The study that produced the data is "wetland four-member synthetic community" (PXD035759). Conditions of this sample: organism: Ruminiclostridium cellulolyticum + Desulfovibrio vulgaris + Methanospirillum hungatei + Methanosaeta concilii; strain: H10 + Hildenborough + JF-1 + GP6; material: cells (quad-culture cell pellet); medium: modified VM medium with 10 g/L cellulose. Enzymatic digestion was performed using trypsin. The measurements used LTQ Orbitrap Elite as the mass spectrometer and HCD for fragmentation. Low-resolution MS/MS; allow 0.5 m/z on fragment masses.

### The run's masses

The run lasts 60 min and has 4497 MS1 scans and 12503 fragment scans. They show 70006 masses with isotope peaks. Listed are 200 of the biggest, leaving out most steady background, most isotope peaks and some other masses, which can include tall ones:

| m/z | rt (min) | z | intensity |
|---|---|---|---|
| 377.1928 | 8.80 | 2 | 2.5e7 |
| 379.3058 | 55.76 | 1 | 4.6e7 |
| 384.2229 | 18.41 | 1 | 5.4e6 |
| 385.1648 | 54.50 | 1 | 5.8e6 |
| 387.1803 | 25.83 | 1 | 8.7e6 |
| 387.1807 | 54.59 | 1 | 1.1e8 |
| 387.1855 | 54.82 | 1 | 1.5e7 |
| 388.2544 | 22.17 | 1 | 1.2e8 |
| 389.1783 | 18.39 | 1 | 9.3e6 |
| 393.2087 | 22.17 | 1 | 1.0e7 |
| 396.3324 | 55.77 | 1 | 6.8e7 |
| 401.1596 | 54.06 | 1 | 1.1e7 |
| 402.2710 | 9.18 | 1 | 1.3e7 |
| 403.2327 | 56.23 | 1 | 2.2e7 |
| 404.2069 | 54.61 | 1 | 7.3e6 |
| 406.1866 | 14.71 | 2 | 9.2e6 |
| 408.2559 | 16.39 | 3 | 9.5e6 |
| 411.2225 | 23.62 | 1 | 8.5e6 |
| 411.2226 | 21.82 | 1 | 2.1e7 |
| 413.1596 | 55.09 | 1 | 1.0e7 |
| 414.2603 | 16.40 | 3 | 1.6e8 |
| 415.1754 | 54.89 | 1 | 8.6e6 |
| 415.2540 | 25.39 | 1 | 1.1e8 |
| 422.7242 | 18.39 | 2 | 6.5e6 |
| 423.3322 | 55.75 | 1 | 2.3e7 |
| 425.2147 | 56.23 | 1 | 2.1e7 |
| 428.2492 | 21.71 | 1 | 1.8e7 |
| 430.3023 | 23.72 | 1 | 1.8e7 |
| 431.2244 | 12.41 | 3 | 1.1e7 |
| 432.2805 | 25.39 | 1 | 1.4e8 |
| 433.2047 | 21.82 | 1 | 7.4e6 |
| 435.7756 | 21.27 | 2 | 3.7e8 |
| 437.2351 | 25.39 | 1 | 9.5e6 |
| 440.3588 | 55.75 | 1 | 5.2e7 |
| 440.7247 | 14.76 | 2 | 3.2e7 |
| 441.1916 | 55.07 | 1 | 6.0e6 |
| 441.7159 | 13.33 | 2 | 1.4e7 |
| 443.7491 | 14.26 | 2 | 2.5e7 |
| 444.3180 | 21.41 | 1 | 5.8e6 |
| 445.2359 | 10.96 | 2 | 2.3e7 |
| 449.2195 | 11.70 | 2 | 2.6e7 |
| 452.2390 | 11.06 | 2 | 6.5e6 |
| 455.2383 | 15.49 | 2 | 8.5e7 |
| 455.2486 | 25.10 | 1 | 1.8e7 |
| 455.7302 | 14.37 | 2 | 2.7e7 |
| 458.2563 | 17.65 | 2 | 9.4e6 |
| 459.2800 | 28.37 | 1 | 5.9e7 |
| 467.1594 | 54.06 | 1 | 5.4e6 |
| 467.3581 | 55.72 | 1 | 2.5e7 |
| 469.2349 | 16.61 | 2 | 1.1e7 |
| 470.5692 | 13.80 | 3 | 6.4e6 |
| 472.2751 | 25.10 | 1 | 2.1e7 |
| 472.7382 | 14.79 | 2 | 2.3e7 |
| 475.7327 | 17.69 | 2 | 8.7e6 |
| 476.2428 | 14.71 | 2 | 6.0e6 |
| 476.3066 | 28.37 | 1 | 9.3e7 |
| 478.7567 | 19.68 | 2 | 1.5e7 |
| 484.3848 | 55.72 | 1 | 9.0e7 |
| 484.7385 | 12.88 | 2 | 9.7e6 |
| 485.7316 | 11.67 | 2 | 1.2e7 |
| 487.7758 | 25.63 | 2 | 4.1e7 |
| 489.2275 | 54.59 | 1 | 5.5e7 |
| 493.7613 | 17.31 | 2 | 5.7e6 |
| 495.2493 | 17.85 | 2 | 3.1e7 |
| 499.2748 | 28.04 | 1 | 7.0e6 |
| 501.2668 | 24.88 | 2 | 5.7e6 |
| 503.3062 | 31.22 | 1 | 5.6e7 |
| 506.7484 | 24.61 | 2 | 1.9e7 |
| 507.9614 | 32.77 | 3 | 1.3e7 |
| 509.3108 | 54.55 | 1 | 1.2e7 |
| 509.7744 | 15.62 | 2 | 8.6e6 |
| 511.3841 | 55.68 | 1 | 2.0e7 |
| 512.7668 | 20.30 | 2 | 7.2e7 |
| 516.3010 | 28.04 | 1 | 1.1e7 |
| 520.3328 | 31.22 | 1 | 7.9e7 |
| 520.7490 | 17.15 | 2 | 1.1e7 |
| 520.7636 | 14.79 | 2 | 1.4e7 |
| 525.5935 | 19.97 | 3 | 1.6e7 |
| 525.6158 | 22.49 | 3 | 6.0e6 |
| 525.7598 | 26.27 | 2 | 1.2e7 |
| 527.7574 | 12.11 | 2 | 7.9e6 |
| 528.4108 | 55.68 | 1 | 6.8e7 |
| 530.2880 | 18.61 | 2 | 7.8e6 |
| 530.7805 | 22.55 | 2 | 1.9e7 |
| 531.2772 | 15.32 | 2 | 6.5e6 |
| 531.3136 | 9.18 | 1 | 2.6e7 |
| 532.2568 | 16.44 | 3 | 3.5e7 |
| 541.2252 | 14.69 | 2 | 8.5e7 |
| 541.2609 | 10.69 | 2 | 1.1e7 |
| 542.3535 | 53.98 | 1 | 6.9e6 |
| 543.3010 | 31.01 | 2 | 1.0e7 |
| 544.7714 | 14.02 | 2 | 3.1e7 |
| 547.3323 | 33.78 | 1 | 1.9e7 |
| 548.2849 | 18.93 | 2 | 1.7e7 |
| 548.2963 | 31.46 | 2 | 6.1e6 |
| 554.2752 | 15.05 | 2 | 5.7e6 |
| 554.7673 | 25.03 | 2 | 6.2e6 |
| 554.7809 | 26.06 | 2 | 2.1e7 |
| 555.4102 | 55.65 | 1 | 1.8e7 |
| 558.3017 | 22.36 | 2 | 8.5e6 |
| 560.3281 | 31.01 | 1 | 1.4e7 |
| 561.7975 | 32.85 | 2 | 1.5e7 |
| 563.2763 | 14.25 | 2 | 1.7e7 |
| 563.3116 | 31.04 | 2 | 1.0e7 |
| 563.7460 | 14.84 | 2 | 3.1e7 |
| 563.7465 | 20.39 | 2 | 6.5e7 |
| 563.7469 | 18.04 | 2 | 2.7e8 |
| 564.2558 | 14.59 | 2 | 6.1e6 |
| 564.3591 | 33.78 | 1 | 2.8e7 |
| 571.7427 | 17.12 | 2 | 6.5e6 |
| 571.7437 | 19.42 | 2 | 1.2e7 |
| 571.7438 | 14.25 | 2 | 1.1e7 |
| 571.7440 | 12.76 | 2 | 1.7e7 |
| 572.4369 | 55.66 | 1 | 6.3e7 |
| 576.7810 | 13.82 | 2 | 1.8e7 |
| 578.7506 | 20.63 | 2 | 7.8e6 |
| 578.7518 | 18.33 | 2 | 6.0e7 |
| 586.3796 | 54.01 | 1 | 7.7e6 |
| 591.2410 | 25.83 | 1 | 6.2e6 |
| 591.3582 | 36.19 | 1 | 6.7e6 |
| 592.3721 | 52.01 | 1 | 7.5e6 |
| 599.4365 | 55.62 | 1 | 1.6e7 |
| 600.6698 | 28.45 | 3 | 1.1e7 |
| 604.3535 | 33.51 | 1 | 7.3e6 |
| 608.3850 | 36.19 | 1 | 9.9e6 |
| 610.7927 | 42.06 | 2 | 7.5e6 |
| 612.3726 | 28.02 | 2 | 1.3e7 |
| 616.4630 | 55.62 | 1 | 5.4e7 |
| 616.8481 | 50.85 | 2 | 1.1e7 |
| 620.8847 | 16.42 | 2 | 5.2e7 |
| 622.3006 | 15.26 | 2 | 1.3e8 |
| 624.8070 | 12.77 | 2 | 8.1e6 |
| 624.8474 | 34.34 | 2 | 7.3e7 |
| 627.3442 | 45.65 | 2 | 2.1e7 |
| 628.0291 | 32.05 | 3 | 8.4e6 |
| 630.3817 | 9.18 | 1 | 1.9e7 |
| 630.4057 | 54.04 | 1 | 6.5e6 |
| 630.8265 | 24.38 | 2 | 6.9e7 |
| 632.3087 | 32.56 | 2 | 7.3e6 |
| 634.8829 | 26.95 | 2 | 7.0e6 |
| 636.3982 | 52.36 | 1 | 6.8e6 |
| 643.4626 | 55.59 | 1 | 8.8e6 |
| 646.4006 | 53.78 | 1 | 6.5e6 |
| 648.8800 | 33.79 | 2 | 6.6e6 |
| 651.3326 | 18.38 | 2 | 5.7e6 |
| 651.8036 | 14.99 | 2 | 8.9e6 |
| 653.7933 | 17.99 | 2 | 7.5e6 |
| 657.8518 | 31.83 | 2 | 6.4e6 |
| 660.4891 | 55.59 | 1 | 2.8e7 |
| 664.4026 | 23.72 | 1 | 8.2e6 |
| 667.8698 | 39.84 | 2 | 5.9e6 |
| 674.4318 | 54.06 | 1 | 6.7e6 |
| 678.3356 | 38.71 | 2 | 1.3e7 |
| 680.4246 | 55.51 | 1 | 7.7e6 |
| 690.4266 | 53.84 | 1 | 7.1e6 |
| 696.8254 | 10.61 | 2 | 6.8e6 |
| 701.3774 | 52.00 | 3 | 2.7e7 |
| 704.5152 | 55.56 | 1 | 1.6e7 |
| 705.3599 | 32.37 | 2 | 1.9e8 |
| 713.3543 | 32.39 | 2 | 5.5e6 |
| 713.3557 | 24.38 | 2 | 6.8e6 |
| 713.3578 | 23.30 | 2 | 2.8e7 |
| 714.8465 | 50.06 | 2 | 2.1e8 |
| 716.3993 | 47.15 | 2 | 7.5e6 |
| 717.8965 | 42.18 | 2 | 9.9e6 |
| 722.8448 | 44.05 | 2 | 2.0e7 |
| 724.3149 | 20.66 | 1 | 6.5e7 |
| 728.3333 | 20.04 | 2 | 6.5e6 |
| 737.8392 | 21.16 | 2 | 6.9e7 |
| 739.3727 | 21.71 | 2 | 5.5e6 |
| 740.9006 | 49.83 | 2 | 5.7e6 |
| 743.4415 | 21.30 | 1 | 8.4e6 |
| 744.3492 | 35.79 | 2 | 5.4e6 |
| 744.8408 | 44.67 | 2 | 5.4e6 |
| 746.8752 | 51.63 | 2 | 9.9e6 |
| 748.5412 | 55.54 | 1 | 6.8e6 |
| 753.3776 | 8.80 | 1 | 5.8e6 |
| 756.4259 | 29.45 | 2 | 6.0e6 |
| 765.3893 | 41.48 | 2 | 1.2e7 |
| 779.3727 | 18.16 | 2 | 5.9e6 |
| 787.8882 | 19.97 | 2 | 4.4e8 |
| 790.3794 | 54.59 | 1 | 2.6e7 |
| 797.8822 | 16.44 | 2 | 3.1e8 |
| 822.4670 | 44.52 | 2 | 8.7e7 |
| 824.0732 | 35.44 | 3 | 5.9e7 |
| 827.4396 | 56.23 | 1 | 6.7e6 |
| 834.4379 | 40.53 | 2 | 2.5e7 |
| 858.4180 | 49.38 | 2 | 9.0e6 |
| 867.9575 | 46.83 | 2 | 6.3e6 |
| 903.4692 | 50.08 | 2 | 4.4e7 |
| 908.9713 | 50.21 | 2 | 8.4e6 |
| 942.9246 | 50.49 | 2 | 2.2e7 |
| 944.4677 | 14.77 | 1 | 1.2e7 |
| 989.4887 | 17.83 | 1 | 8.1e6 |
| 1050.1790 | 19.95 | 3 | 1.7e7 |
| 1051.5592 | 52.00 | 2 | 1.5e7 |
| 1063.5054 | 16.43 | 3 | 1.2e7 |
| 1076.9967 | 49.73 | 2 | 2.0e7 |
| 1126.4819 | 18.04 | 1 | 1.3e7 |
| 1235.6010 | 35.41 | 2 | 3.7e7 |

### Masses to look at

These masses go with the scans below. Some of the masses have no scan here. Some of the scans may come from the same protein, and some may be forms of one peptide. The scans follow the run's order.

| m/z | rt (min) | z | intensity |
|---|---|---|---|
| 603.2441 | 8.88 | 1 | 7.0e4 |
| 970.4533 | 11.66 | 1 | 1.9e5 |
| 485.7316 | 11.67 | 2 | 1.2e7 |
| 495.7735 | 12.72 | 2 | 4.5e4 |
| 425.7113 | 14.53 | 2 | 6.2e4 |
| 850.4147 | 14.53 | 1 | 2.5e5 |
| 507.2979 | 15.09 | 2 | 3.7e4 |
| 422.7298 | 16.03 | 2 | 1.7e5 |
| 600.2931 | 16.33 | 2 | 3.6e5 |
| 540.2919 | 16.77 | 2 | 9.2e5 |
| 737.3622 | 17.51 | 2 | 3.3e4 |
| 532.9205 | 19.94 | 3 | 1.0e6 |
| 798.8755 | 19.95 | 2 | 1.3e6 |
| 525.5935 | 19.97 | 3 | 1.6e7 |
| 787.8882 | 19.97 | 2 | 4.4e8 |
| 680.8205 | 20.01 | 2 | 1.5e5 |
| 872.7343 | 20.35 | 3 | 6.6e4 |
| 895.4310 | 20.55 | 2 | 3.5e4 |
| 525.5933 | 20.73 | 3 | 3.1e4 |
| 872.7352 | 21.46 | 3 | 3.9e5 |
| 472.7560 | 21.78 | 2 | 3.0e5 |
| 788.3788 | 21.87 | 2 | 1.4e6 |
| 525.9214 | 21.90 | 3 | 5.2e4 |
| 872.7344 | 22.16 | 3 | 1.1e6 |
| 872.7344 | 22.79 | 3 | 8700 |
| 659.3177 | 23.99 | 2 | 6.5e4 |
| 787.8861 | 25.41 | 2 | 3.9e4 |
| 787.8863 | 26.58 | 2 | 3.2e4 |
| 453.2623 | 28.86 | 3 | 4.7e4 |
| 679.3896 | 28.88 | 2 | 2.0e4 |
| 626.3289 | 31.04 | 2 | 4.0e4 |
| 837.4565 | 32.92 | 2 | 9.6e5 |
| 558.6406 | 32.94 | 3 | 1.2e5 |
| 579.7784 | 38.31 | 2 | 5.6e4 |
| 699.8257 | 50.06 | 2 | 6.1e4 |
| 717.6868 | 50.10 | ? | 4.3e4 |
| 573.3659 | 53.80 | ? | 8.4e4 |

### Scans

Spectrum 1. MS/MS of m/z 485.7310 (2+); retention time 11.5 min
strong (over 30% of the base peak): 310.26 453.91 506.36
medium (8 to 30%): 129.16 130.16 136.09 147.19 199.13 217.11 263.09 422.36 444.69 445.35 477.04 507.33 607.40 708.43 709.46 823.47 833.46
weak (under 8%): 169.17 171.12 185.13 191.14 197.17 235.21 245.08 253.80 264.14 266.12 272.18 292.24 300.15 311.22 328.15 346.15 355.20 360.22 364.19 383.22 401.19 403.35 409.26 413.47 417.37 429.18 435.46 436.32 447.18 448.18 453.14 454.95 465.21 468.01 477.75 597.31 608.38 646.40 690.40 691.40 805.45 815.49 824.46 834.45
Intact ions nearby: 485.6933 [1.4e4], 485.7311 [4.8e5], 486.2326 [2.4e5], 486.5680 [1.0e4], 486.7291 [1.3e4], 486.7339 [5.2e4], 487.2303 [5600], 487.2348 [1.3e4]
Candidate peptides: {"M[Oxidation]DTTPVYK": 0.99}
Annotated peaks:
129.16  y1-H2O
136.09  imm. Y
147.19  y1
235.21  a2
245.08  b2-H2O
263.09  b2
292.24  y2-H2O
310.26  y2
346.15  b3-H2O
364.19  b3
409.26  y3
447.18  b4-H2O
465.21  b4
477.04  precursor-H2O++
506.36  y4
507.33  y4 iso1
607.40  y5
608.38  y5 iso1
690.40  y6-H2O
708.43  y6
709.46  y6 iso1
805.45  y7-H2O
823.47  y7

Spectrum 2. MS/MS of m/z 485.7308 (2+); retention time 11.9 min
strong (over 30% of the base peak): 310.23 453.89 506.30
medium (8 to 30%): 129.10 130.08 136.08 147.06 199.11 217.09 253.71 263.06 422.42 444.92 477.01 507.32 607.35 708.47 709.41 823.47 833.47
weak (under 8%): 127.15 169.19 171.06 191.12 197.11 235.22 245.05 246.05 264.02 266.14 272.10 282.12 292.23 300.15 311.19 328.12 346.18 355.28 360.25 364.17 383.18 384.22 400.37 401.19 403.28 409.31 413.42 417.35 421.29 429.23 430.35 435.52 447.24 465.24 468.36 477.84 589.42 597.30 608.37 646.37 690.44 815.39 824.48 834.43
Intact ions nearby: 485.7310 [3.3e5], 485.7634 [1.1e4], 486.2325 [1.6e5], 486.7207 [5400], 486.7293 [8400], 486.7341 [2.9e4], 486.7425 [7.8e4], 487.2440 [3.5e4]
Same precursor as scan 1 and at about the same time. Recurring here: that scan's b4, y1, y2, y3, y4, y5, y6 and y7.
Candidate peptides: {"M[Oxidation]DTTPVYK": 0.99}
Annotated peaks:
129.10  y1-H2O
136.08  imm. Y
147.06  y1
245.05  b2-H2O
253.71  y4++
263.06  b2
292.23  y2-H2O
310.23  y2
346.18  b3-H2O
364.17  b3
409.31  y3
447.24  b4-H2O
465.24  b4
477.01  precursor-H2O++
506.30  y4
507.32  y4 iso1
589.42  y5-H2O
607.35  y5
608.37  y5 iso1
690.44  y6-H2O
708.47  y6
709.41  y6 iso1
823.47  y7

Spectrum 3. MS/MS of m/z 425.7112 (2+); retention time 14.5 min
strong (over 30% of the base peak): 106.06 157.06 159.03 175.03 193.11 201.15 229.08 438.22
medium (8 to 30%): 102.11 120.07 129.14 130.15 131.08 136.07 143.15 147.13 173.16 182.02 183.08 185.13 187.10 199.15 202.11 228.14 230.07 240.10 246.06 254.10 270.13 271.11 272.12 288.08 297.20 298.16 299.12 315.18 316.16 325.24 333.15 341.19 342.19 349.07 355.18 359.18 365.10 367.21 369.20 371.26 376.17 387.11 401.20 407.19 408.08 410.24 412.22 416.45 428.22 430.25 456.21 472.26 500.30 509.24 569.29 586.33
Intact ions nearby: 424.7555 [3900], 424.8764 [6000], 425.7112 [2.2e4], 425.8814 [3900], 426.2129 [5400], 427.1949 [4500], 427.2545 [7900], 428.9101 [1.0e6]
Candidate peptides: {"VESALSASS": 0.99}
Annotated peaks:
106.06  y1
175.03  y2-H2O
193.11  y2
201.15  a2
229.08  b2
288.08  a3
298.16  b3-H2O
316.16  b3
333.15  y4-H2O
369.20  b4-H2O
387.11  b4
500.30  b5
569.29  b6-H2O

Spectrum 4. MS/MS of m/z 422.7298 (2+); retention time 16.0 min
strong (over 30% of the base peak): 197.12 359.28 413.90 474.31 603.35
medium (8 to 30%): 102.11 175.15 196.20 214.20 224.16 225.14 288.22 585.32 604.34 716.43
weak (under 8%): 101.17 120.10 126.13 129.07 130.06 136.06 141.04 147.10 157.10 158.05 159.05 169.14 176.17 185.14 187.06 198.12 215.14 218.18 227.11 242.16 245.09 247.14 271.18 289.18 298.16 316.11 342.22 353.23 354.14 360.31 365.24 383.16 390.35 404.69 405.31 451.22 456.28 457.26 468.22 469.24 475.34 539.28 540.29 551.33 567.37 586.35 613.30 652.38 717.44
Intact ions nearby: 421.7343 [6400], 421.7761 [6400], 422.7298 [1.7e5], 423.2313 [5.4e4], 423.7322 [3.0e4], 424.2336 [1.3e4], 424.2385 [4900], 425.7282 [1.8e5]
Candidate peptides: {"QLEDAIR": 0.99}
Annotated peaks:
101.17  a1
157.10  y1-H2O
175.15  y1
214.20  a2
224.16  b2-H2O
242.16  b2
271.18  y2-NH3
288.22  y2
342.22  y3-NH3
353.23  b3-H2O
359.28  y3
360.31  y3 iso1
413.90  precursor-H2O++
456.28  y4-H2O
468.22  b4-H2O
474.31  y4
475.34  y4 iso1
539.28  b5-H2O
585.32  y5-H2O
603.35  y5
604.34  y5 iso1
652.38  b6-H2O
716.43  y6
717.44  y6 iso1

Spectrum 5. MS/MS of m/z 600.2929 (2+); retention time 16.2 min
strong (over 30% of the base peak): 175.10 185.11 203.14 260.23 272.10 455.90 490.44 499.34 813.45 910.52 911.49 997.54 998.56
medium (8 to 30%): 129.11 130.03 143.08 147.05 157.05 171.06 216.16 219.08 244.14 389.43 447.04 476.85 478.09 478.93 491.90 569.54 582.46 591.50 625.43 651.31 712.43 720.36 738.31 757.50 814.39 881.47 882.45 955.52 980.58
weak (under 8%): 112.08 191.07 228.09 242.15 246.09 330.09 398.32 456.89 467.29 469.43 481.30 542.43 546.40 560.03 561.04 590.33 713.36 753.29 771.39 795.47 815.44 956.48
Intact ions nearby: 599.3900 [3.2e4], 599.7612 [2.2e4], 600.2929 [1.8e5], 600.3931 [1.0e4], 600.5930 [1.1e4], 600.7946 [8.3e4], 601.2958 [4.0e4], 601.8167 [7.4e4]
Candidate peptides: {"TTSPTSSYDLK": 0.99}
Annotated peaks:
129.11  y1-H2O
147.05  y1
175.10  a2
185.11  b2-H2O
203.14  b2
242.15  y2-H2O
260.23  y2
272.10  b3-H2O
398.32  y7-H2O++
455.90  y8++
499.34  y9++
591.50  precursor-H2O++
625.43  y5
712.43  y6
713.36  y6 iso1
795.47  y7-H2O
813.45  y7
814.39  y7 iso1
910.52  y8
911.49  y8 iso1
980.58  y9-NH3
997.54  y9
998.56  y9 iso1

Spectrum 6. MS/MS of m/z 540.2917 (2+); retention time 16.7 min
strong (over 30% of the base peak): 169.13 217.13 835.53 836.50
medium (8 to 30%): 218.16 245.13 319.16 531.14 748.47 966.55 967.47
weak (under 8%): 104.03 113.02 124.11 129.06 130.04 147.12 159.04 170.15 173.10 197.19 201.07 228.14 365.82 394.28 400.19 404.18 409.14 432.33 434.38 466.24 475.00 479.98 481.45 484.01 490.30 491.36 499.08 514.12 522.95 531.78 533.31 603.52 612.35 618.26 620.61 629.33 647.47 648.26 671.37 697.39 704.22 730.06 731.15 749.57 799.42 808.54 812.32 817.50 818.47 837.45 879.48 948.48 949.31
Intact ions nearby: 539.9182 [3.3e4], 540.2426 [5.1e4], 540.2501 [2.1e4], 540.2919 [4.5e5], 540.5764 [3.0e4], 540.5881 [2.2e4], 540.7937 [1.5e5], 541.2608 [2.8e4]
Candidate peptides: {"LMSTNTITAK": 0.99}
Annotated peaks:
104.03  imm. M
147.12  y1
217.13  a2
218.16  y2
245.13  b2
319.16  y3
432.33  y4
531.14  precursor-H2O++
533.31  y5
629.33  y6-H2O
647.47  y6
748.47  y7
749.57  y7 iso1
817.50  y8-H2O
818.47  y8-NH3
835.53  y8
836.50  y8 iso1
948.48  y9-H2O
966.55  y9
967.47  y9 iso1

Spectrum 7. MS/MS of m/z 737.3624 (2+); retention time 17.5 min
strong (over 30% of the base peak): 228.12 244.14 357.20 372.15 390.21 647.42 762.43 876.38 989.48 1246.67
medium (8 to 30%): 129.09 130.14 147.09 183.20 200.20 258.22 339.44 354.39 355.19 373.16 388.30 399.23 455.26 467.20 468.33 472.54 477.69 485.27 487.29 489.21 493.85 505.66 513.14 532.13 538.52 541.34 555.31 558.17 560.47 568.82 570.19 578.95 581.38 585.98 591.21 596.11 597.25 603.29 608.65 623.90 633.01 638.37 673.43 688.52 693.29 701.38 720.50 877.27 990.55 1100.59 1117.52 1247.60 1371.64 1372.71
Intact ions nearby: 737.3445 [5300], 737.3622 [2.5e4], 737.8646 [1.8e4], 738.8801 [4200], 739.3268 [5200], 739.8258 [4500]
Candidate peptides: {"INEQLNDSAVNEK": 0.99}
Annotated peaks:
129.09  y1-H2O
147.09  y1
200.20  a2
228.12  b2
357.20  b3
390.21  y3
467.20  b4-H2O
485.27  b4
489.21  y4
581.38  b5-NH3
623.90  y11++
647.42  y6
762.43  y7
876.38  y8
877.27  y8 iso1
989.48  y9
990.55  y9 iso1
1117.52  y10
1246.67  y11
1247.60  y11 iso1

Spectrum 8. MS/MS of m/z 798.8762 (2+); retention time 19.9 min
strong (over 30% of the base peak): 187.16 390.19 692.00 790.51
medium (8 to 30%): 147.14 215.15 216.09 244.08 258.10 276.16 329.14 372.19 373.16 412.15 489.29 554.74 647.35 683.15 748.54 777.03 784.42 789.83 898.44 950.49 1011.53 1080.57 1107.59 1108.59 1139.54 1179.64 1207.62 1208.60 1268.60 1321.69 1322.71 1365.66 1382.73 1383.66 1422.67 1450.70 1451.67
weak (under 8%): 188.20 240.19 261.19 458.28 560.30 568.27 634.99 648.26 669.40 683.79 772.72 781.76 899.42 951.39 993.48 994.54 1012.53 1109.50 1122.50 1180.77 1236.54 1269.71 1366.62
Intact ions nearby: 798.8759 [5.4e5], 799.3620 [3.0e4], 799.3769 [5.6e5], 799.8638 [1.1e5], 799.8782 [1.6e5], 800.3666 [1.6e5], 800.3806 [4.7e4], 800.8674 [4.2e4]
Compared with scan 7, the neutral mass is about 123.03 Da heavier. The peaks in common include scan 7's y1, y3, y4 and y6.
Candidate peptides: {"TINEQLNDSAVNEK with a sodium ion in place of a proton (+21.982 Da) (unlocalised)": 0.90}
Annotated peaks:
147.14  y1
187.16  a2
215.15  b2
258.10  y2-H2O
276.16  y2
329.14  b3
372.19  y3-H2O
373.16  y3-NH3
390.19  y3
458.28  b4
489.29  y4
560.30  y5
568.27  b5-H2O
634.99  y11++
647.35  y6
648.26  y6 iso1
692.00  y12++
748.54  y13++
784.42  y7
789.83  precursor-H2O++
898.44  y8
899.42  y8 iso1
950.49  b8
951.39  b8 iso1
993.48  y9-H2O
1011.53  y9
1012.53  y9 iso1
1080.57  a10
1108.59  b10
1109.50  b10 iso1
1122.50  y10-NH3
1139.54  y10
1179.64  a11
1207.62  b11
1208.60  b11 iso1
1268.60  y11
1269.71  y11 iso1
1321.69  b12
1322.71  b12 iso1
1365.66  y12-NH3
1366.62  y12-NH3 iso1
1382.73  y12
1383.66  y12 iso1
1422.67  a13
1450.70  b13
1451.67  b13 iso1

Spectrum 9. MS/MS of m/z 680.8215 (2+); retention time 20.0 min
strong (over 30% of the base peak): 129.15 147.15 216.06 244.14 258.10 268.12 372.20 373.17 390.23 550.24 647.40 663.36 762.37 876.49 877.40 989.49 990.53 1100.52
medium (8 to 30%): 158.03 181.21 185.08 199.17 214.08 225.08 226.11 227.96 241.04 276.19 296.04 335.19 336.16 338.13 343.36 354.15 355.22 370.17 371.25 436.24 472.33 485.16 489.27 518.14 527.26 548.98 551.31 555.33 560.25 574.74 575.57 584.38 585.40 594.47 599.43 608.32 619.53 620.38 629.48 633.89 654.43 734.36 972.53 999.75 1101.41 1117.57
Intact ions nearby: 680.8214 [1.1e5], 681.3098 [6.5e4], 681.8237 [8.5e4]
Relative to scan 7, this peptide measures about 113.08 Da lighter. Shared peaks include that scan's y1, y3, y4, y6, y7, y8, y9 and y10. Shifted by that mass: that scan's b3 to 244.14 (b2 here), b4 to 372.20 (b3 here).
Candidate peptides: {"NEQLNDSAVNEK": 0.99}
Annotated peaks:
129.15  y1-H2O
147.15  y1
216.06  a2
244.14  b2
276.19  y2
354.15  b3-H2O
372.20  b3
390.23  y3
485.16  b4
489.27  y4
560.25  y5
599.43  b5
647.40  y6
762.37  y7
876.49  y8
877.40  y8 iso1
972.53  y9-NH3
989.49  y9
990.53  y9 iso1
1117.57  y10

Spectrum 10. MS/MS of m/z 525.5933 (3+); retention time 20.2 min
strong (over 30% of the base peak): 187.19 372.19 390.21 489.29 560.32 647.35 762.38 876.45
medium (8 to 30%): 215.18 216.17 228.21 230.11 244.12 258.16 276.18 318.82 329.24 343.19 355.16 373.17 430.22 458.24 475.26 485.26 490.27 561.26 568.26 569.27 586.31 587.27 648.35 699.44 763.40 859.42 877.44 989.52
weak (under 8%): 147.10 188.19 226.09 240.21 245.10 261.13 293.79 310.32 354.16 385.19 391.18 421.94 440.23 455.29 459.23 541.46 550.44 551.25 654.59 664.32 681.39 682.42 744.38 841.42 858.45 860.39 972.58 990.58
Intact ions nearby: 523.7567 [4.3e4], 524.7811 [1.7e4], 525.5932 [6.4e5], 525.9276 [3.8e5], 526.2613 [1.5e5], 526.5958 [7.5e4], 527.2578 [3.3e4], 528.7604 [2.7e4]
Compared with scan 8, the neutral mass is about 21.98 Da lighter. The peaks in common include scan 8's b3, b4, y1, y2, y3, y4, y5 and y6. Moved by the same mass: that scan's y7 to 762.38, y8 to 876.45, y9 to 989.52.
Candidate peptides: {"TINEQLNDSAVNEK": 0.99}
Annotated peaks:
147.10  y1
187.19  a2
215.18  b2
258.16  y2-H2O
276.18  y2
329.24  b3
372.19  y3-H2O
390.21  y3
391.18  y3 iso1
440.23  b4-H2O
458.24  b4
459.23  b4 iso1
489.29  y4
490.27  y4 iso1
550.44  y10-H2O++
560.32  y5
561.26  y5 iso1
568.26  b5-H2O
586.31  b5
587.27  b5 iso1
647.35  y6
648.35  y6 iso1
699.44  b6
744.38  y7-H2O
762.38  y7
763.40  y7 iso1
858.45  y8-H2O
859.42  y8-NH3
860.39  y8-NH3 iso1
876.45  y8
877.44  y8 iso1
989.52  y9
990.58  y9 iso1

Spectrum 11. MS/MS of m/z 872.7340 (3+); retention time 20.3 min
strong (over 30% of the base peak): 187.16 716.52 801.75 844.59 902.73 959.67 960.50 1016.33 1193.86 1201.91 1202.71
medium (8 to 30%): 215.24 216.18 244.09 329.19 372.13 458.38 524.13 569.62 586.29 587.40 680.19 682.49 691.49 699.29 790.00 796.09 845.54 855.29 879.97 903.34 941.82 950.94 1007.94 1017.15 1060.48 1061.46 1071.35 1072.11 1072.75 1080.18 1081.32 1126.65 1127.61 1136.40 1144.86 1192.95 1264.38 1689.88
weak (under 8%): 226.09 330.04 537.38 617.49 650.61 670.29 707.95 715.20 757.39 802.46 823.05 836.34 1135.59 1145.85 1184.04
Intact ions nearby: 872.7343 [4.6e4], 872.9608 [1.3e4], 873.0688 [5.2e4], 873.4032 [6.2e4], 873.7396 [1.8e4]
Against scan 10, the neutral mass is about 1041.42 Da heavier. The peaks in common include that scan's b2, b3, b4, b5 and b6.
Candidate peptides: {"TINEQLNDSAVNEKTN[Deamidated]SGYSSESK": 0.75, "TINEQLNDSAVN[Deamidated]EKTNSGYSSESK": 0.10}
These differ only in where the modification sits.
Annotated peaks (top candidate):
187.16  a2
215.24  b2
226.09  y4++
329.19  b3
458.38  b4
537.38  y5
586.29  b5
682.49  y6-H2O or b6-NH3
699.29  b6
715.20  b13++
716.52  y13++
801.75  y15++ or y22+++
844.59  y8
902.73  y17++
959.67  y9 or y18++
1016.33  y19++
1060.48  y10
1061.46  y10 iso1
1071.35  y20-H2O++
1080.18  y20++
1135.59  y21-H2O++
1144.86  y21++
1201.91  y22++

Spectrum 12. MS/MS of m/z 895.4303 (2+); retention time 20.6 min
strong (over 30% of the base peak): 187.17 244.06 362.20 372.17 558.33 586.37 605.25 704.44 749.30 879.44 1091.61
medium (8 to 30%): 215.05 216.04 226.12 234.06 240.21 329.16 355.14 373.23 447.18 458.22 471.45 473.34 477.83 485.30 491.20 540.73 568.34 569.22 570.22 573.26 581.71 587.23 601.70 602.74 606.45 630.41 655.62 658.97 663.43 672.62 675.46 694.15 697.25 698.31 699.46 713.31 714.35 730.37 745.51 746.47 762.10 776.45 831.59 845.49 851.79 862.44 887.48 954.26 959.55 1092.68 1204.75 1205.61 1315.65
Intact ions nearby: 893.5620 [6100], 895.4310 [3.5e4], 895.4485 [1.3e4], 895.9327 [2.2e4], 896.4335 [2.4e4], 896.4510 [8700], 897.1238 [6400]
Against scan 10, this peptide measures about 215.09 Da heavier. Shared peaks include that scan's b2, b3, b4, b5 and b6. Moved by the same mass: scan 10's y1 to 362.20 (y3 here), y2 to 491.20 (y4 here), y3 to 605.25 (y5 here), y4 to 704.44 (y6 here), y6 to 862.44 (y8 here).
Candidate peptides: {"TINEQLNDSAVNEKTN": 0.99}
Annotated peaks:
187.17  a2
215.05  b2
234.06  y2
329.16  b3
362.20  y3
458.22  b4
491.20  y4
558.33  a5
568.34  b5-H2O
586.37  b5
587.23  b5 iso1
605.25  y5
699.46  b6
704.44  y6
862.44  y8
1091.61  y10
1092.68  y10 iso1
1315.65  y12-NH3

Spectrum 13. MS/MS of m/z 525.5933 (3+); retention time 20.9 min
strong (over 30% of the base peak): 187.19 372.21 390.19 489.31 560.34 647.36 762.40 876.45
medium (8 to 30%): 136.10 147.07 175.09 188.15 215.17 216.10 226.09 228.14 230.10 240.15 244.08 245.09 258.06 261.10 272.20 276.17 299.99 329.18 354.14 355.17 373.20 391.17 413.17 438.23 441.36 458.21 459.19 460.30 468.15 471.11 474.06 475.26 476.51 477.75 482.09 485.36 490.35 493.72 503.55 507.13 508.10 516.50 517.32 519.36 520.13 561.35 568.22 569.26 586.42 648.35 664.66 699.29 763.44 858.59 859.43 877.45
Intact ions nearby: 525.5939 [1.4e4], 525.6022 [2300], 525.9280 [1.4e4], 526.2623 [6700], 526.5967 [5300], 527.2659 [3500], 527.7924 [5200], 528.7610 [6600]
Same precursor as scan 10. Recurring here: that scan's y1, y2, y3, y4, y5, y6, y7 and y8.
Candidate peptides: {"TINEQLNDSAVNEK": 0.99}
Annotated peaks:
147.07  y1
187.19  a2
215.17  b2
276.17  y2
329.18  b3
372.21  y3-H2O
390.19  y3
391.17  y3 iso1
458.21  b4
459.19  b4 iso1
489.31  y4
490.35  y4 iso1
560.34  y5
561.35  y5 iso1
569.26  b5-NH3
647.36  y6
648.35  y6 iso1
762.40  y7
763.44  y7 iso1
876.45  y8
877.45  y8 iso1

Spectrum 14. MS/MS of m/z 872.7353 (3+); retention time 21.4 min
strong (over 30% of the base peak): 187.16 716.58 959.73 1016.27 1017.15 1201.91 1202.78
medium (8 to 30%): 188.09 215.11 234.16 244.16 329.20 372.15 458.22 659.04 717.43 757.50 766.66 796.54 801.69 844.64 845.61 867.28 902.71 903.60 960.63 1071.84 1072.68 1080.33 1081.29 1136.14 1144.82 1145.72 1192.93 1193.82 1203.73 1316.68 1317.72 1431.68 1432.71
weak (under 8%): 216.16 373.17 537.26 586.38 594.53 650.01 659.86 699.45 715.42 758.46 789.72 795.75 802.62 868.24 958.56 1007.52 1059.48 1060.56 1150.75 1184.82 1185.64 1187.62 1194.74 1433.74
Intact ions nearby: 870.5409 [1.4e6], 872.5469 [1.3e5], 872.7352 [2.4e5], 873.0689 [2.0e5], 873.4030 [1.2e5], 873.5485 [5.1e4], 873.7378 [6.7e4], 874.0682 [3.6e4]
Relative to scan 12, this peptide measures about 826.34 Da heavier. Recurring here: that scan's b2, b3, b4, b5 and b6. Moved by the same mass: that scan's y5 to 1431.68 (y13 here).
Candidate peptides: {"TINEQLNDSAVN[Deamidated]EKTNSGYSSESK": 0.95}
Annotated peaks:
187.16  a2
215.11  b2
234.16  y2
329.20  b3
458.22  b4
537.26  y5
586.38  b5
594.53  y11++
650.01  y12-H2O++
659.04  y12++
699.45  b6
715.42  b13++
716.58  y13++
801.69  y15++ or y22+++
844.64  y16++ or y8
902.71  y17++
958.56  y9
959.73  y18++
1016.27  y19++
1059.48  y10
1060.56  y10 iso1
1080.33  y20++
1144.82  y21++
1187.62  y11
1201.91  y22++
1316.68  y12
1431.68  y13
1432.71  y13 iso1

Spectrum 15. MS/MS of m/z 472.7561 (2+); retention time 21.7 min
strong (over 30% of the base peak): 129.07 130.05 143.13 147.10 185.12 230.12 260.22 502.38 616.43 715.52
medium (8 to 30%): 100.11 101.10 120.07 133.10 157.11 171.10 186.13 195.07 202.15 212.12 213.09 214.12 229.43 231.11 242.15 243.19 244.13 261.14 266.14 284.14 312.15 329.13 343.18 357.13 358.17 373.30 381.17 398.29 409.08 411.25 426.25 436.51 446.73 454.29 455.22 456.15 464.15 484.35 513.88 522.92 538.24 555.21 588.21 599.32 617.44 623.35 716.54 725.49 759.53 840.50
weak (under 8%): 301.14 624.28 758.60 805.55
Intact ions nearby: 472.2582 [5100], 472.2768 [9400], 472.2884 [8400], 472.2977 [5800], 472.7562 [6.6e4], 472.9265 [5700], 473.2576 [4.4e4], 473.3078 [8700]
Candidate peptides: {"DNVNEILK": 0.99}
Annotated peaks:
129.07  y1-H2O
147.10  y1
202.15  a2
212.12  b2-H2O
230.12  b2
260.22  y2
301.14  a3
312.15  b3-NH3
329.13  b3
373.30  y3
484.35  y4-H2O
502.38  y4
555.21  b5-NH3
616.43  y5
617.44  y5 iso1
715.52  y6
716.54  y6 iso1

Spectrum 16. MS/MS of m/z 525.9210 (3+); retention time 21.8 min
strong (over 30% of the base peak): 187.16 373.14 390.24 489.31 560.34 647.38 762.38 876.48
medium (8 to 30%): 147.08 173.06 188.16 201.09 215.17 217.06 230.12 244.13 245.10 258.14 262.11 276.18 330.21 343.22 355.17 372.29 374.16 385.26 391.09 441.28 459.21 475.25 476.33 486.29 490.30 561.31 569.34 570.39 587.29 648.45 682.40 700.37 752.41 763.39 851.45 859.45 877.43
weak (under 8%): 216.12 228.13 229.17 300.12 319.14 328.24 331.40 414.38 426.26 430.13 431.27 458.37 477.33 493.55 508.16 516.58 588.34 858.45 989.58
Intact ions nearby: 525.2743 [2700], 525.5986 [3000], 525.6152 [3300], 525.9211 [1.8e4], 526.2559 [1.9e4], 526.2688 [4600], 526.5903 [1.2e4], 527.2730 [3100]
Relative to scan 10, the neutral mass is about 0.98 Da heavier. Recurring here: that scan's y2, y3, y4, y5, y6, y7, y8 and y9.
Candidate peptides: {"TIN[Deamidated]EQLNDSAVNEK": 0.90, "TINEQ[Deamidated]LNDSAVNEK": 0.05}
These differ only in where the modification sits.
Annotated peaks (top candidate):
147.08  y1
187.16  a2
215.17  b2
258.14  y2-H2O
276.18  y2
330.21  b3
390.24  y3
391.09  y3 iso1
431.27  a4
441.28  b4-H2O
459.21  b4
486.29  y9-H2O++
489.31  y4
490.30  y4 iso1
560.34  y5
561.31  y5 iso1
569.34  b5-H2O
587.29  b5
588.34  b5 iso1
647.38  y6
648.45  y6 iso1
682.40  b6-H2O
700.37  b6
762.38  y7
763.39  y7 iso1
858.45  y8-H2O
859.45  y8-NH3
876.48  y8
877.43  y8 iso1
989.58  y9

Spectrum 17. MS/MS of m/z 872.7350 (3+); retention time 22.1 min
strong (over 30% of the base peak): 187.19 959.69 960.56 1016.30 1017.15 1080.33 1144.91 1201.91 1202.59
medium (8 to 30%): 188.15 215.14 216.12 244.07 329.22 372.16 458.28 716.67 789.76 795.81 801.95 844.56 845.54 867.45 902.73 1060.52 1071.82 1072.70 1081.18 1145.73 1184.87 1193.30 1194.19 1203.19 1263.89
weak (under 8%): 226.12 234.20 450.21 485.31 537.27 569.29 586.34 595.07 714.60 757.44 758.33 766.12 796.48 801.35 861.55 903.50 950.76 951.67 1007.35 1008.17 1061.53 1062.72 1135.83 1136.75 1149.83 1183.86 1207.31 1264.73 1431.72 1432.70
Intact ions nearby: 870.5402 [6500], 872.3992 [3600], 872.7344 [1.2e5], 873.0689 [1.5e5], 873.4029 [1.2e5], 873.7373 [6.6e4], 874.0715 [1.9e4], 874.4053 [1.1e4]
The same precursor as scan 14. A modification may sit on another residue here, which would move the fragments between the two sites. Shared peaks include that scan's y5, y13, y13++, y17++, y19++, y20++, y21++ and y22++.
Candidate peptides: {"TINEQLNDSAVNEKTN[Deamidated]SGYSSESK": 0.65, "TINEQLNDSAVN[Deamidated]EKTNSGYSSESK": 0.10}
These differ only in where the modification sits.
Annotated peaks (top candidate):
187.19  a2
215.14  b2
234.20  y2
329.22  b3
450.21  y4
458.28  b4
537.27  y5
569.29  b5-NH3
586.34  b5
595.07  y11++
716.67  y13++
757.44  y7
766.12  y14++
796.48  b7-NH3
844.56  y8
902.73  y17++
959.69  y18++ or y9
1016.30  y19++
1060.52  y10
1061.53  y10 iso1
1080.33  y20++
1135.83  y21-H2O++
1144.91  y21++
1201.91  y22++
1431.72  y13
1432.70  y13 iso1

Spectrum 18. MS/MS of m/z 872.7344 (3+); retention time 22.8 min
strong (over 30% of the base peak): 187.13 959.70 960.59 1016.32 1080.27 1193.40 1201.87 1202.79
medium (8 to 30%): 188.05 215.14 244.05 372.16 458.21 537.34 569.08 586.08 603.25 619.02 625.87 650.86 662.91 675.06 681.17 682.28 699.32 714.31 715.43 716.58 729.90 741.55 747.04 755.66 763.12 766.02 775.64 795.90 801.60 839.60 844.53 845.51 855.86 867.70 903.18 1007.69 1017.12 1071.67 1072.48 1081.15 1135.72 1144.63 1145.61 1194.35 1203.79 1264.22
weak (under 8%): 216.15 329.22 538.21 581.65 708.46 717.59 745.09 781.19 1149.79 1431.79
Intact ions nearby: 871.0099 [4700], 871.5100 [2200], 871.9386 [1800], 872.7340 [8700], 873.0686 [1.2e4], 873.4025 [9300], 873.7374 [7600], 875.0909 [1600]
Same precursor as scan 14. The peaks in common include scan 14's y5, y13, y13++, y18++, y19++, y20++, y21++ and y22++.
Candidate peptides: {"TINEQLNDSAVN[Deamidated]EKTNSGYSSESK": 0.60, "TINEQLNDSAVNEKTN[Deamidated]SGYSSESK": 0.20}
These differ only in where the modification sits.
Annotated peaks (top candidate):
187.13  a2
215.14  b2
329.22  b3
458.21  b4
537.34  y5
650.86  b12++
682.28  y6-H2O or b6-NH3
699.32  b6
715.43  b13++
716.58  y13++
766.02  y14++
801.60  y15++ or y22+++
844.53  y8
959.70  y18++
1016.32  y19++
1080.27  y20++
1135.72  y21-H2O++
1144.63  y21++
1201.87  y22++
1431.79  y13

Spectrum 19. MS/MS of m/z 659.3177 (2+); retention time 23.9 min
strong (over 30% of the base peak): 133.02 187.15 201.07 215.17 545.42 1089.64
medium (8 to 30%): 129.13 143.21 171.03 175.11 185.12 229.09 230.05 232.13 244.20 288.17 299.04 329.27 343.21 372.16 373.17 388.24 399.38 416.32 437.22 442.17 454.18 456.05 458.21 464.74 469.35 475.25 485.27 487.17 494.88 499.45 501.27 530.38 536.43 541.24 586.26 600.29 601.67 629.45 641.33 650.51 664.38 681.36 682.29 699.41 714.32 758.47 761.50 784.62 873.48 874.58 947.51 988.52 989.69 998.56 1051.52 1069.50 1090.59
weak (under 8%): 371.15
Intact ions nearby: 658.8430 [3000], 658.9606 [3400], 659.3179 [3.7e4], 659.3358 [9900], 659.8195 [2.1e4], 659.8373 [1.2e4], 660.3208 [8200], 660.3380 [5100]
Compared with scan 10, this peptide measures about 257.14 Da lighter. The peaks in common include scan 10's b2, b3, b4, b5 and b6. Shifted by that mass: scan 10's y3 to 133.02 (y1 here), y4 to 232.13 (y2 here).
Candidate peptides: {"TINEQLNDSAVN": 0.99}
Annotated peaks:
133.02  y1
187.15  a2
215.17  b2
232.13  y2
329.27  b3
372.16  y4-H2O
458.21  b4
487.17  y5-H2O
586.26  b5
650.51  precursor-H2O++
681.36  b6-H2O
682.29  b6-NH3
699.41  b6
714.32  y7-H2O
1069.50  b10-NH3

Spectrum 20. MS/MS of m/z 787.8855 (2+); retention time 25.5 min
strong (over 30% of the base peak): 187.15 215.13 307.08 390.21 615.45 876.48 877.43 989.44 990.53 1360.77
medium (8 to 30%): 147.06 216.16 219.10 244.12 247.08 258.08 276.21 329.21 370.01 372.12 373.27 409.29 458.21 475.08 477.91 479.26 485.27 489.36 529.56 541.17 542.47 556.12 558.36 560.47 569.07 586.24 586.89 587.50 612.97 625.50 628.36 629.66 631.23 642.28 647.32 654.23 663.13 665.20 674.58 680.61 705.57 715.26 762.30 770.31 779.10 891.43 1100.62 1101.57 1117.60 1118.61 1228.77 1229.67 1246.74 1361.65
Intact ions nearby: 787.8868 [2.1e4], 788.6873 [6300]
Same neutral mass as scan 10, at another charge, but 5 min later. Shared peaks include scan 10's y2, y3, y4, y5, y6, y7, y8 and y9.
Candidate peptides: {"TINEQLNDSAVNEK": 0.99}
Annotated peaks:
147.06  y1
187.15  a2
215.13  b2
258.08  y2-H2O
276.21  y2
329.21  b3
372.12  y3-H2O
390.21  y3
458.21  b4
489.36  y4
558.36  a5
560.47  y5
586.24  b5
647.32  y6
762.30  y7
779.10  precursor-H2O++
876.48  y8
877.43  y8 iso1
989.44  y9
990.53  y9 iso1
1100.62  y10-NH3
1101.57  y10-NH3 iso1
1117.60  y10
1118.61  y10 iso1
1246.74  y11
1360.77  y12
1361.65  y12 iso1

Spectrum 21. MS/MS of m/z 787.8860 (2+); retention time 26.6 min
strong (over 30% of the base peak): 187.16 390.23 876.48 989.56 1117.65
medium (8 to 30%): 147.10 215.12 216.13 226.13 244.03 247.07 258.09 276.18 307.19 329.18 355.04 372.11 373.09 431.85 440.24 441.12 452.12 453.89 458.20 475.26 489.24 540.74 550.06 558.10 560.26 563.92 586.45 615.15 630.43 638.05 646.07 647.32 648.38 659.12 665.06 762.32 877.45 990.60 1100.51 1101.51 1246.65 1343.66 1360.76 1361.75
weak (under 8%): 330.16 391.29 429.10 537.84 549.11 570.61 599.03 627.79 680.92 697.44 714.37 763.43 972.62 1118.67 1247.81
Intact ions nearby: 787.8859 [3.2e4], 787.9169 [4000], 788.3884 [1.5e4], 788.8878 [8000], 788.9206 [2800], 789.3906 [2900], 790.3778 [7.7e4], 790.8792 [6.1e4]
Same neutral mass as scan 10, in a different charge state, but 6 min later. Recurring here: scan 10's y2, y3, y4, y5, y6, y7, y8 and y9.
Candidate peptides: {"TINEQLNDSAVNEK": 0.99}
Annotated peaks:
147.10  y1
187.16  a2
215.12  b2
258.09  y2-H2O
276.18  y2
329.18  b3
390.23  y3
391.29  y3 iso1
440.24  b4-H2O
458.20  b4
489.24  y4
560.26  y5
586.45  b5
647.32  y6
648.38  y6 iso1
680.92  y12++
762.32  y7
763.43  y7 iso1
876.48  y8
877.45  y8 iso1
972.62  y9-NH3
989.56  y9
990.60  y9 iso1
1100.51  y10-NH3
1117.65  y10
1118.67  y10 iso1
1246.65  y11
1247.81  y11 iso1
1343.66  y12-NH3
1360.76  y12
1361.75  y12 iso1

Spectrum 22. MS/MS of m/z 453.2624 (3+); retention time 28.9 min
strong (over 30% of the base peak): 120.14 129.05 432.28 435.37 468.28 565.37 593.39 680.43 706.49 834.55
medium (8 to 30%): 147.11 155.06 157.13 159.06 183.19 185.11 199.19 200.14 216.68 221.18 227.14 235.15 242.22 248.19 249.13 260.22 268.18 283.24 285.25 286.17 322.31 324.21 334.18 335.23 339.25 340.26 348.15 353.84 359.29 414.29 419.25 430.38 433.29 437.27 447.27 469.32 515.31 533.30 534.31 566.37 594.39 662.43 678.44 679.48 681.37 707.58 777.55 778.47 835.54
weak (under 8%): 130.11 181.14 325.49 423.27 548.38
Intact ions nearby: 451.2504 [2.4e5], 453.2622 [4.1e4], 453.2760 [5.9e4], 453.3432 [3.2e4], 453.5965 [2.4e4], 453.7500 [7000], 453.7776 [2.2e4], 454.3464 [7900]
Candidate peptides: {"KLPEPIFTPSTK": 0.99}
Annotated peaks:
120.14  imm. F
129.05  y1-H2O
147.11  y1
216.68  y4++
242.22  b2
248.19  y2
283.24  b5++
335.23  y3
339.25  b3
414.29  y4-H2O
432.28  y4
433.29  y4 iso1
468.28  b4
469.32  b4 iso1
515.31  y5-H2O
533.30  y5
534.31  y5 iso1
548.38  b5-NH3
565.37  b5
566.37  b5 iso1
678.44  b6
679.48  b6 iso1
680.43  y6
681.37  y6 iso1

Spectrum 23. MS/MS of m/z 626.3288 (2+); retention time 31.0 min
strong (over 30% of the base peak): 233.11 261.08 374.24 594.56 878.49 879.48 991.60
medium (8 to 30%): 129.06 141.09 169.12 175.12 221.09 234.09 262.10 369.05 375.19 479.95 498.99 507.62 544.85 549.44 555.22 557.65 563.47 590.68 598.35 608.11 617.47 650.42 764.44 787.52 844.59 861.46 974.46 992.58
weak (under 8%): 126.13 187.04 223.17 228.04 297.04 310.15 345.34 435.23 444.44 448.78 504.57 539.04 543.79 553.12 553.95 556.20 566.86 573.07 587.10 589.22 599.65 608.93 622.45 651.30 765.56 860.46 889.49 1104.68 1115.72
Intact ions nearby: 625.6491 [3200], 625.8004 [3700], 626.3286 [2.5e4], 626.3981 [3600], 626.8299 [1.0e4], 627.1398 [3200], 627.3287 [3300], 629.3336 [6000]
Candidate peptides: {"M[Oxidation]LINNTNFIR": 0.99}
Annotated peaks:
175.12  y1
233.11  a2
261.08  b2
374.24  b3
375.19  b3 iso1
435.23  y3
549.44  y4
617.47  precursor-H2O++
650.42  y5
764.44  y6
765.56  y6 iso1
860.46  y7-H2O
861.46  y7-NH3
878.49  y7
879.48  y7 iso1
974.46  y8-NH3
991.60  y8
992.58  y8 iso1
1104.68  y9

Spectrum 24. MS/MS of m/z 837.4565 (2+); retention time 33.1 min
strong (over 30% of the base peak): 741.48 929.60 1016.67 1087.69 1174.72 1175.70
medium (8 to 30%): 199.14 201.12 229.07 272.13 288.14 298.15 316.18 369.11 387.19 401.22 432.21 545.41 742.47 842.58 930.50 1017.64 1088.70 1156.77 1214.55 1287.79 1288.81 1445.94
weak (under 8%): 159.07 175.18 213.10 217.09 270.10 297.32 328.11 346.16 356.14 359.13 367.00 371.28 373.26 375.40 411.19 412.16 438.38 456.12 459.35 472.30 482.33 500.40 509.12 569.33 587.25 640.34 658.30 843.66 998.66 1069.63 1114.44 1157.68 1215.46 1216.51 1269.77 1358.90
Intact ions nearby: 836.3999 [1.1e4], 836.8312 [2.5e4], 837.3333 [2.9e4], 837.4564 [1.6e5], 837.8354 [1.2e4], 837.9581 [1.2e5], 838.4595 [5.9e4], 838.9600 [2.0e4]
Relative to scan 3, this peptide measures about 823.49 Da heavier. The peaks in common include scan 3's b2, b3, b4 and b5. Shifted by that mass: scan 3's y1 to 929.60 (y9 here), y2 to 1016.67 (y10 here).
Candidate peptides: {"VESALSASSTPVIGTVR": 0.99}
Annotated peaks:
175.18  y1
201.12  a2
229.07  b2
288.14  a3
298.15  b3-H2O
316.18  b3
369.11  b4-H2O
375.40  y3
387.19  b4
432.21  y4
472.30  a5
482.33  b5-H2O
500.40  b5
545.41  y5
569.33  b6-H2O
587.25  b6
640.34  b7-H2O
658.30  b7
741.48  y7
742.47  y7 iso1
842.58  y8
843.66  y8 iso1
929.60  y9
930.50  y9 iso1
998.66  y10-H2O
1016.67  y10
1017.64  y10 iso1
1069.63  y11-H2O
1087.69  y11
1088.70  y11 iso1
1156.77  y12-H2O
1174.72  y12
1175.70  y12 iso1
1269.77  y13-H2O
1287.79  y13
1288.81  y13 iso1
1358.90  y14
1445.94  y15

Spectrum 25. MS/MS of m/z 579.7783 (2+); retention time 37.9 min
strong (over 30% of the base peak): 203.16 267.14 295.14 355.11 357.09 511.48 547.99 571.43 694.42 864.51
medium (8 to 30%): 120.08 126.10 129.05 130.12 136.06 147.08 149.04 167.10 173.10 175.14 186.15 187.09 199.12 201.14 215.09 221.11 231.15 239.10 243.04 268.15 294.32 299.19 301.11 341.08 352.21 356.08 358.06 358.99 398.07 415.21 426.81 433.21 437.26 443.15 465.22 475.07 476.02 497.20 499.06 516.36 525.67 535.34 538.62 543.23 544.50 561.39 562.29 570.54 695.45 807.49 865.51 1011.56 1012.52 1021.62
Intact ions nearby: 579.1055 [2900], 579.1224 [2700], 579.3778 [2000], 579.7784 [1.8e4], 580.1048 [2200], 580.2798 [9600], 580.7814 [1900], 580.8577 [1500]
Candidate peptides: {"M[Oxidation]FGLDPSTFK": 0.99}
Annotated peaks:
147.08  y1
267.14  a2
294.32  y2
295.14  b2
352.21  b3
437.26  a4
465.22  b4
561.39  y5-H2O
562.29  b5-H2O
694.42  y6
695.45  y6 iso1
807.49  y7
864.51  y8
1011.56  y9

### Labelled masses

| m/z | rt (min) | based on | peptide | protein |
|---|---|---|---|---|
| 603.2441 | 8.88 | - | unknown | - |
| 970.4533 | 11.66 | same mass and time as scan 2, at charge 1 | M[Oxidation]DTTPVYK | Uncharacterized protein (B8I8H9) |
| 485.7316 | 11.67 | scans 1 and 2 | M[Oxidation]DTTPVYK | Uncharacterized protein (B8I8H9) |
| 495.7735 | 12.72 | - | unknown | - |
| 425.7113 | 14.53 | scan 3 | VESALSASS | Uncharacterized protein (B8I8H9) |
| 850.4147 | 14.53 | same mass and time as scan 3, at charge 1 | VESALSASS | Uncharacterized protein (B8I8H9) |
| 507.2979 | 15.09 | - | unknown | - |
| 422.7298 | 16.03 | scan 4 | QLEDAIR | Uncharacterized protein (B8I8H9) |
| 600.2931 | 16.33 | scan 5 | TTSPTSSYDLK | Uncharacterized protein (B8I8H9) |
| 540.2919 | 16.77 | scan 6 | LMSTNTITAK | Uncharacterized protein (B8I8H9) |
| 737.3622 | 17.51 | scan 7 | INEQLNDSAVNEK | Uncharacterized protein (B8I8H9) |
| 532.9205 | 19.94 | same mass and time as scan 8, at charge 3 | TINEQLNDSAVNEK plus a sodium ion in place of a proton (+21.982 Da), site not determined | Uncharacterized protein (B8I8H9) |
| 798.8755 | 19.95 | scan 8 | TINEQLNDSAVNEK + a sodium ion in place of a proton (+21.982 Da) (site open) | Uncharacterized protein (B8I8H9) |
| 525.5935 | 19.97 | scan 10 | TINEQLNDSAVNEK | Uncharacterized protein (B8I8H9) |
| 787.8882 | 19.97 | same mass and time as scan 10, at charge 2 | TINEQLNDSAVNEK | Uncharacterized protein (B8I8H9) |
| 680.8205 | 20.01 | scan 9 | NEQLNDSAVNEK | Uncharacterized protein (B8I8H9) |
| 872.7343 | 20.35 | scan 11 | TINEQLNDSAVNEKTN[Deamidated]SGYSSESK (site uncertain) | Uncharacterized protein (B8I8H9) |
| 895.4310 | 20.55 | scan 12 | TINEQLNDSAVNEKTN | Uncharacterized protein (B8I8H9) |
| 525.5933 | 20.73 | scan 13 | TINEQLNDSAVNEK | Uncharacterized protein (B8I8H9) |
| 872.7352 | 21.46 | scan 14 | TINEQLNDSAVN[Deamidated]EKTNSGYSSESK | Uncharacterized protein (B8I8H9) |
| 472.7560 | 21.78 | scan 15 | DNVNEILK | Uncharacterized protein (B8I8H9) |
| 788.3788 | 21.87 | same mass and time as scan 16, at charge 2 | TIN[Deamidated]EQLNDSAVNEK (site uncertain) | Uncharacterized protein (B8I8H9) |
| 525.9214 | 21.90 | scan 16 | TIN[Deamidated]EQLNDSAVNEK (site uncertain) | Uncharacterized protein (B8I8H9) |
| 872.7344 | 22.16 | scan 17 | TINEQLNDSAVNEKTN[Deamidated]SGYSSESK (uncertain) | Uncharacterized protein (B8I8H9), if the peptide is right |
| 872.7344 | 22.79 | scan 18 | TINEQLNDSAVN[Deamidated]EKTNSGYSSESK (uncertain) | Uncharacterized protein (B8I8H9), if the peptide is right |
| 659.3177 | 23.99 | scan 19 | TINEQLNDSAVN | Uncharacterized protein (B8I8H9) |
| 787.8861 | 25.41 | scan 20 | TINEQLNDSAVNEK | Uncharacterized protein (B8I8H9) |
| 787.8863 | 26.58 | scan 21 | TINEQLNDSAVNEK | Uncharacterized protein (B8I8H9) |
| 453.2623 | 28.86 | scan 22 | KLPEPIFTPSTK | purC |
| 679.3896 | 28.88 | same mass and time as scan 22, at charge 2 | KLPEPIFTPSTK | purC |
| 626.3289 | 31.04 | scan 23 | M[Oxidation]LINNTNFIR | purC |
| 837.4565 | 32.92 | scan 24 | VESALSASSTPVIGTVR | Uncharacterized protein (B8I8H9) |
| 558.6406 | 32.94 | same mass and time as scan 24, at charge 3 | VESALSASSTPVIGTVR | Uncharacterized protein (B8I8H9) |
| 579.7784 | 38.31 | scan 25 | M[Oxidation]FGLDPSTFK | Uncharacterized protein (B8I8H9) |
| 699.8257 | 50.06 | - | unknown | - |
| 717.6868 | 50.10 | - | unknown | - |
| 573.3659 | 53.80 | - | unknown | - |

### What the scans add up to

- Scans 1, 2, 3, 4, 5, 6, 7, 8, 9, 10, 11, 12, 13, 14, 15, 16, 19, 20, 21, 24 and 25: 14 peptides of Uncharacterized protein (Ccel_0835, B8I8H9). These scans cover residues 44-61, 76-106, 124-140, 144-154, 164-171 and 236-245 of its 257 residues. Scans 17 and 18 may belong here too.
- Scans 22 and 23: 2 peptides of Phosphoribosylaminoimidazole-succinocarboxamide synthase (purC, B8I5V3). These scans cover residues 1-10 and 144-155 of its 298 residues.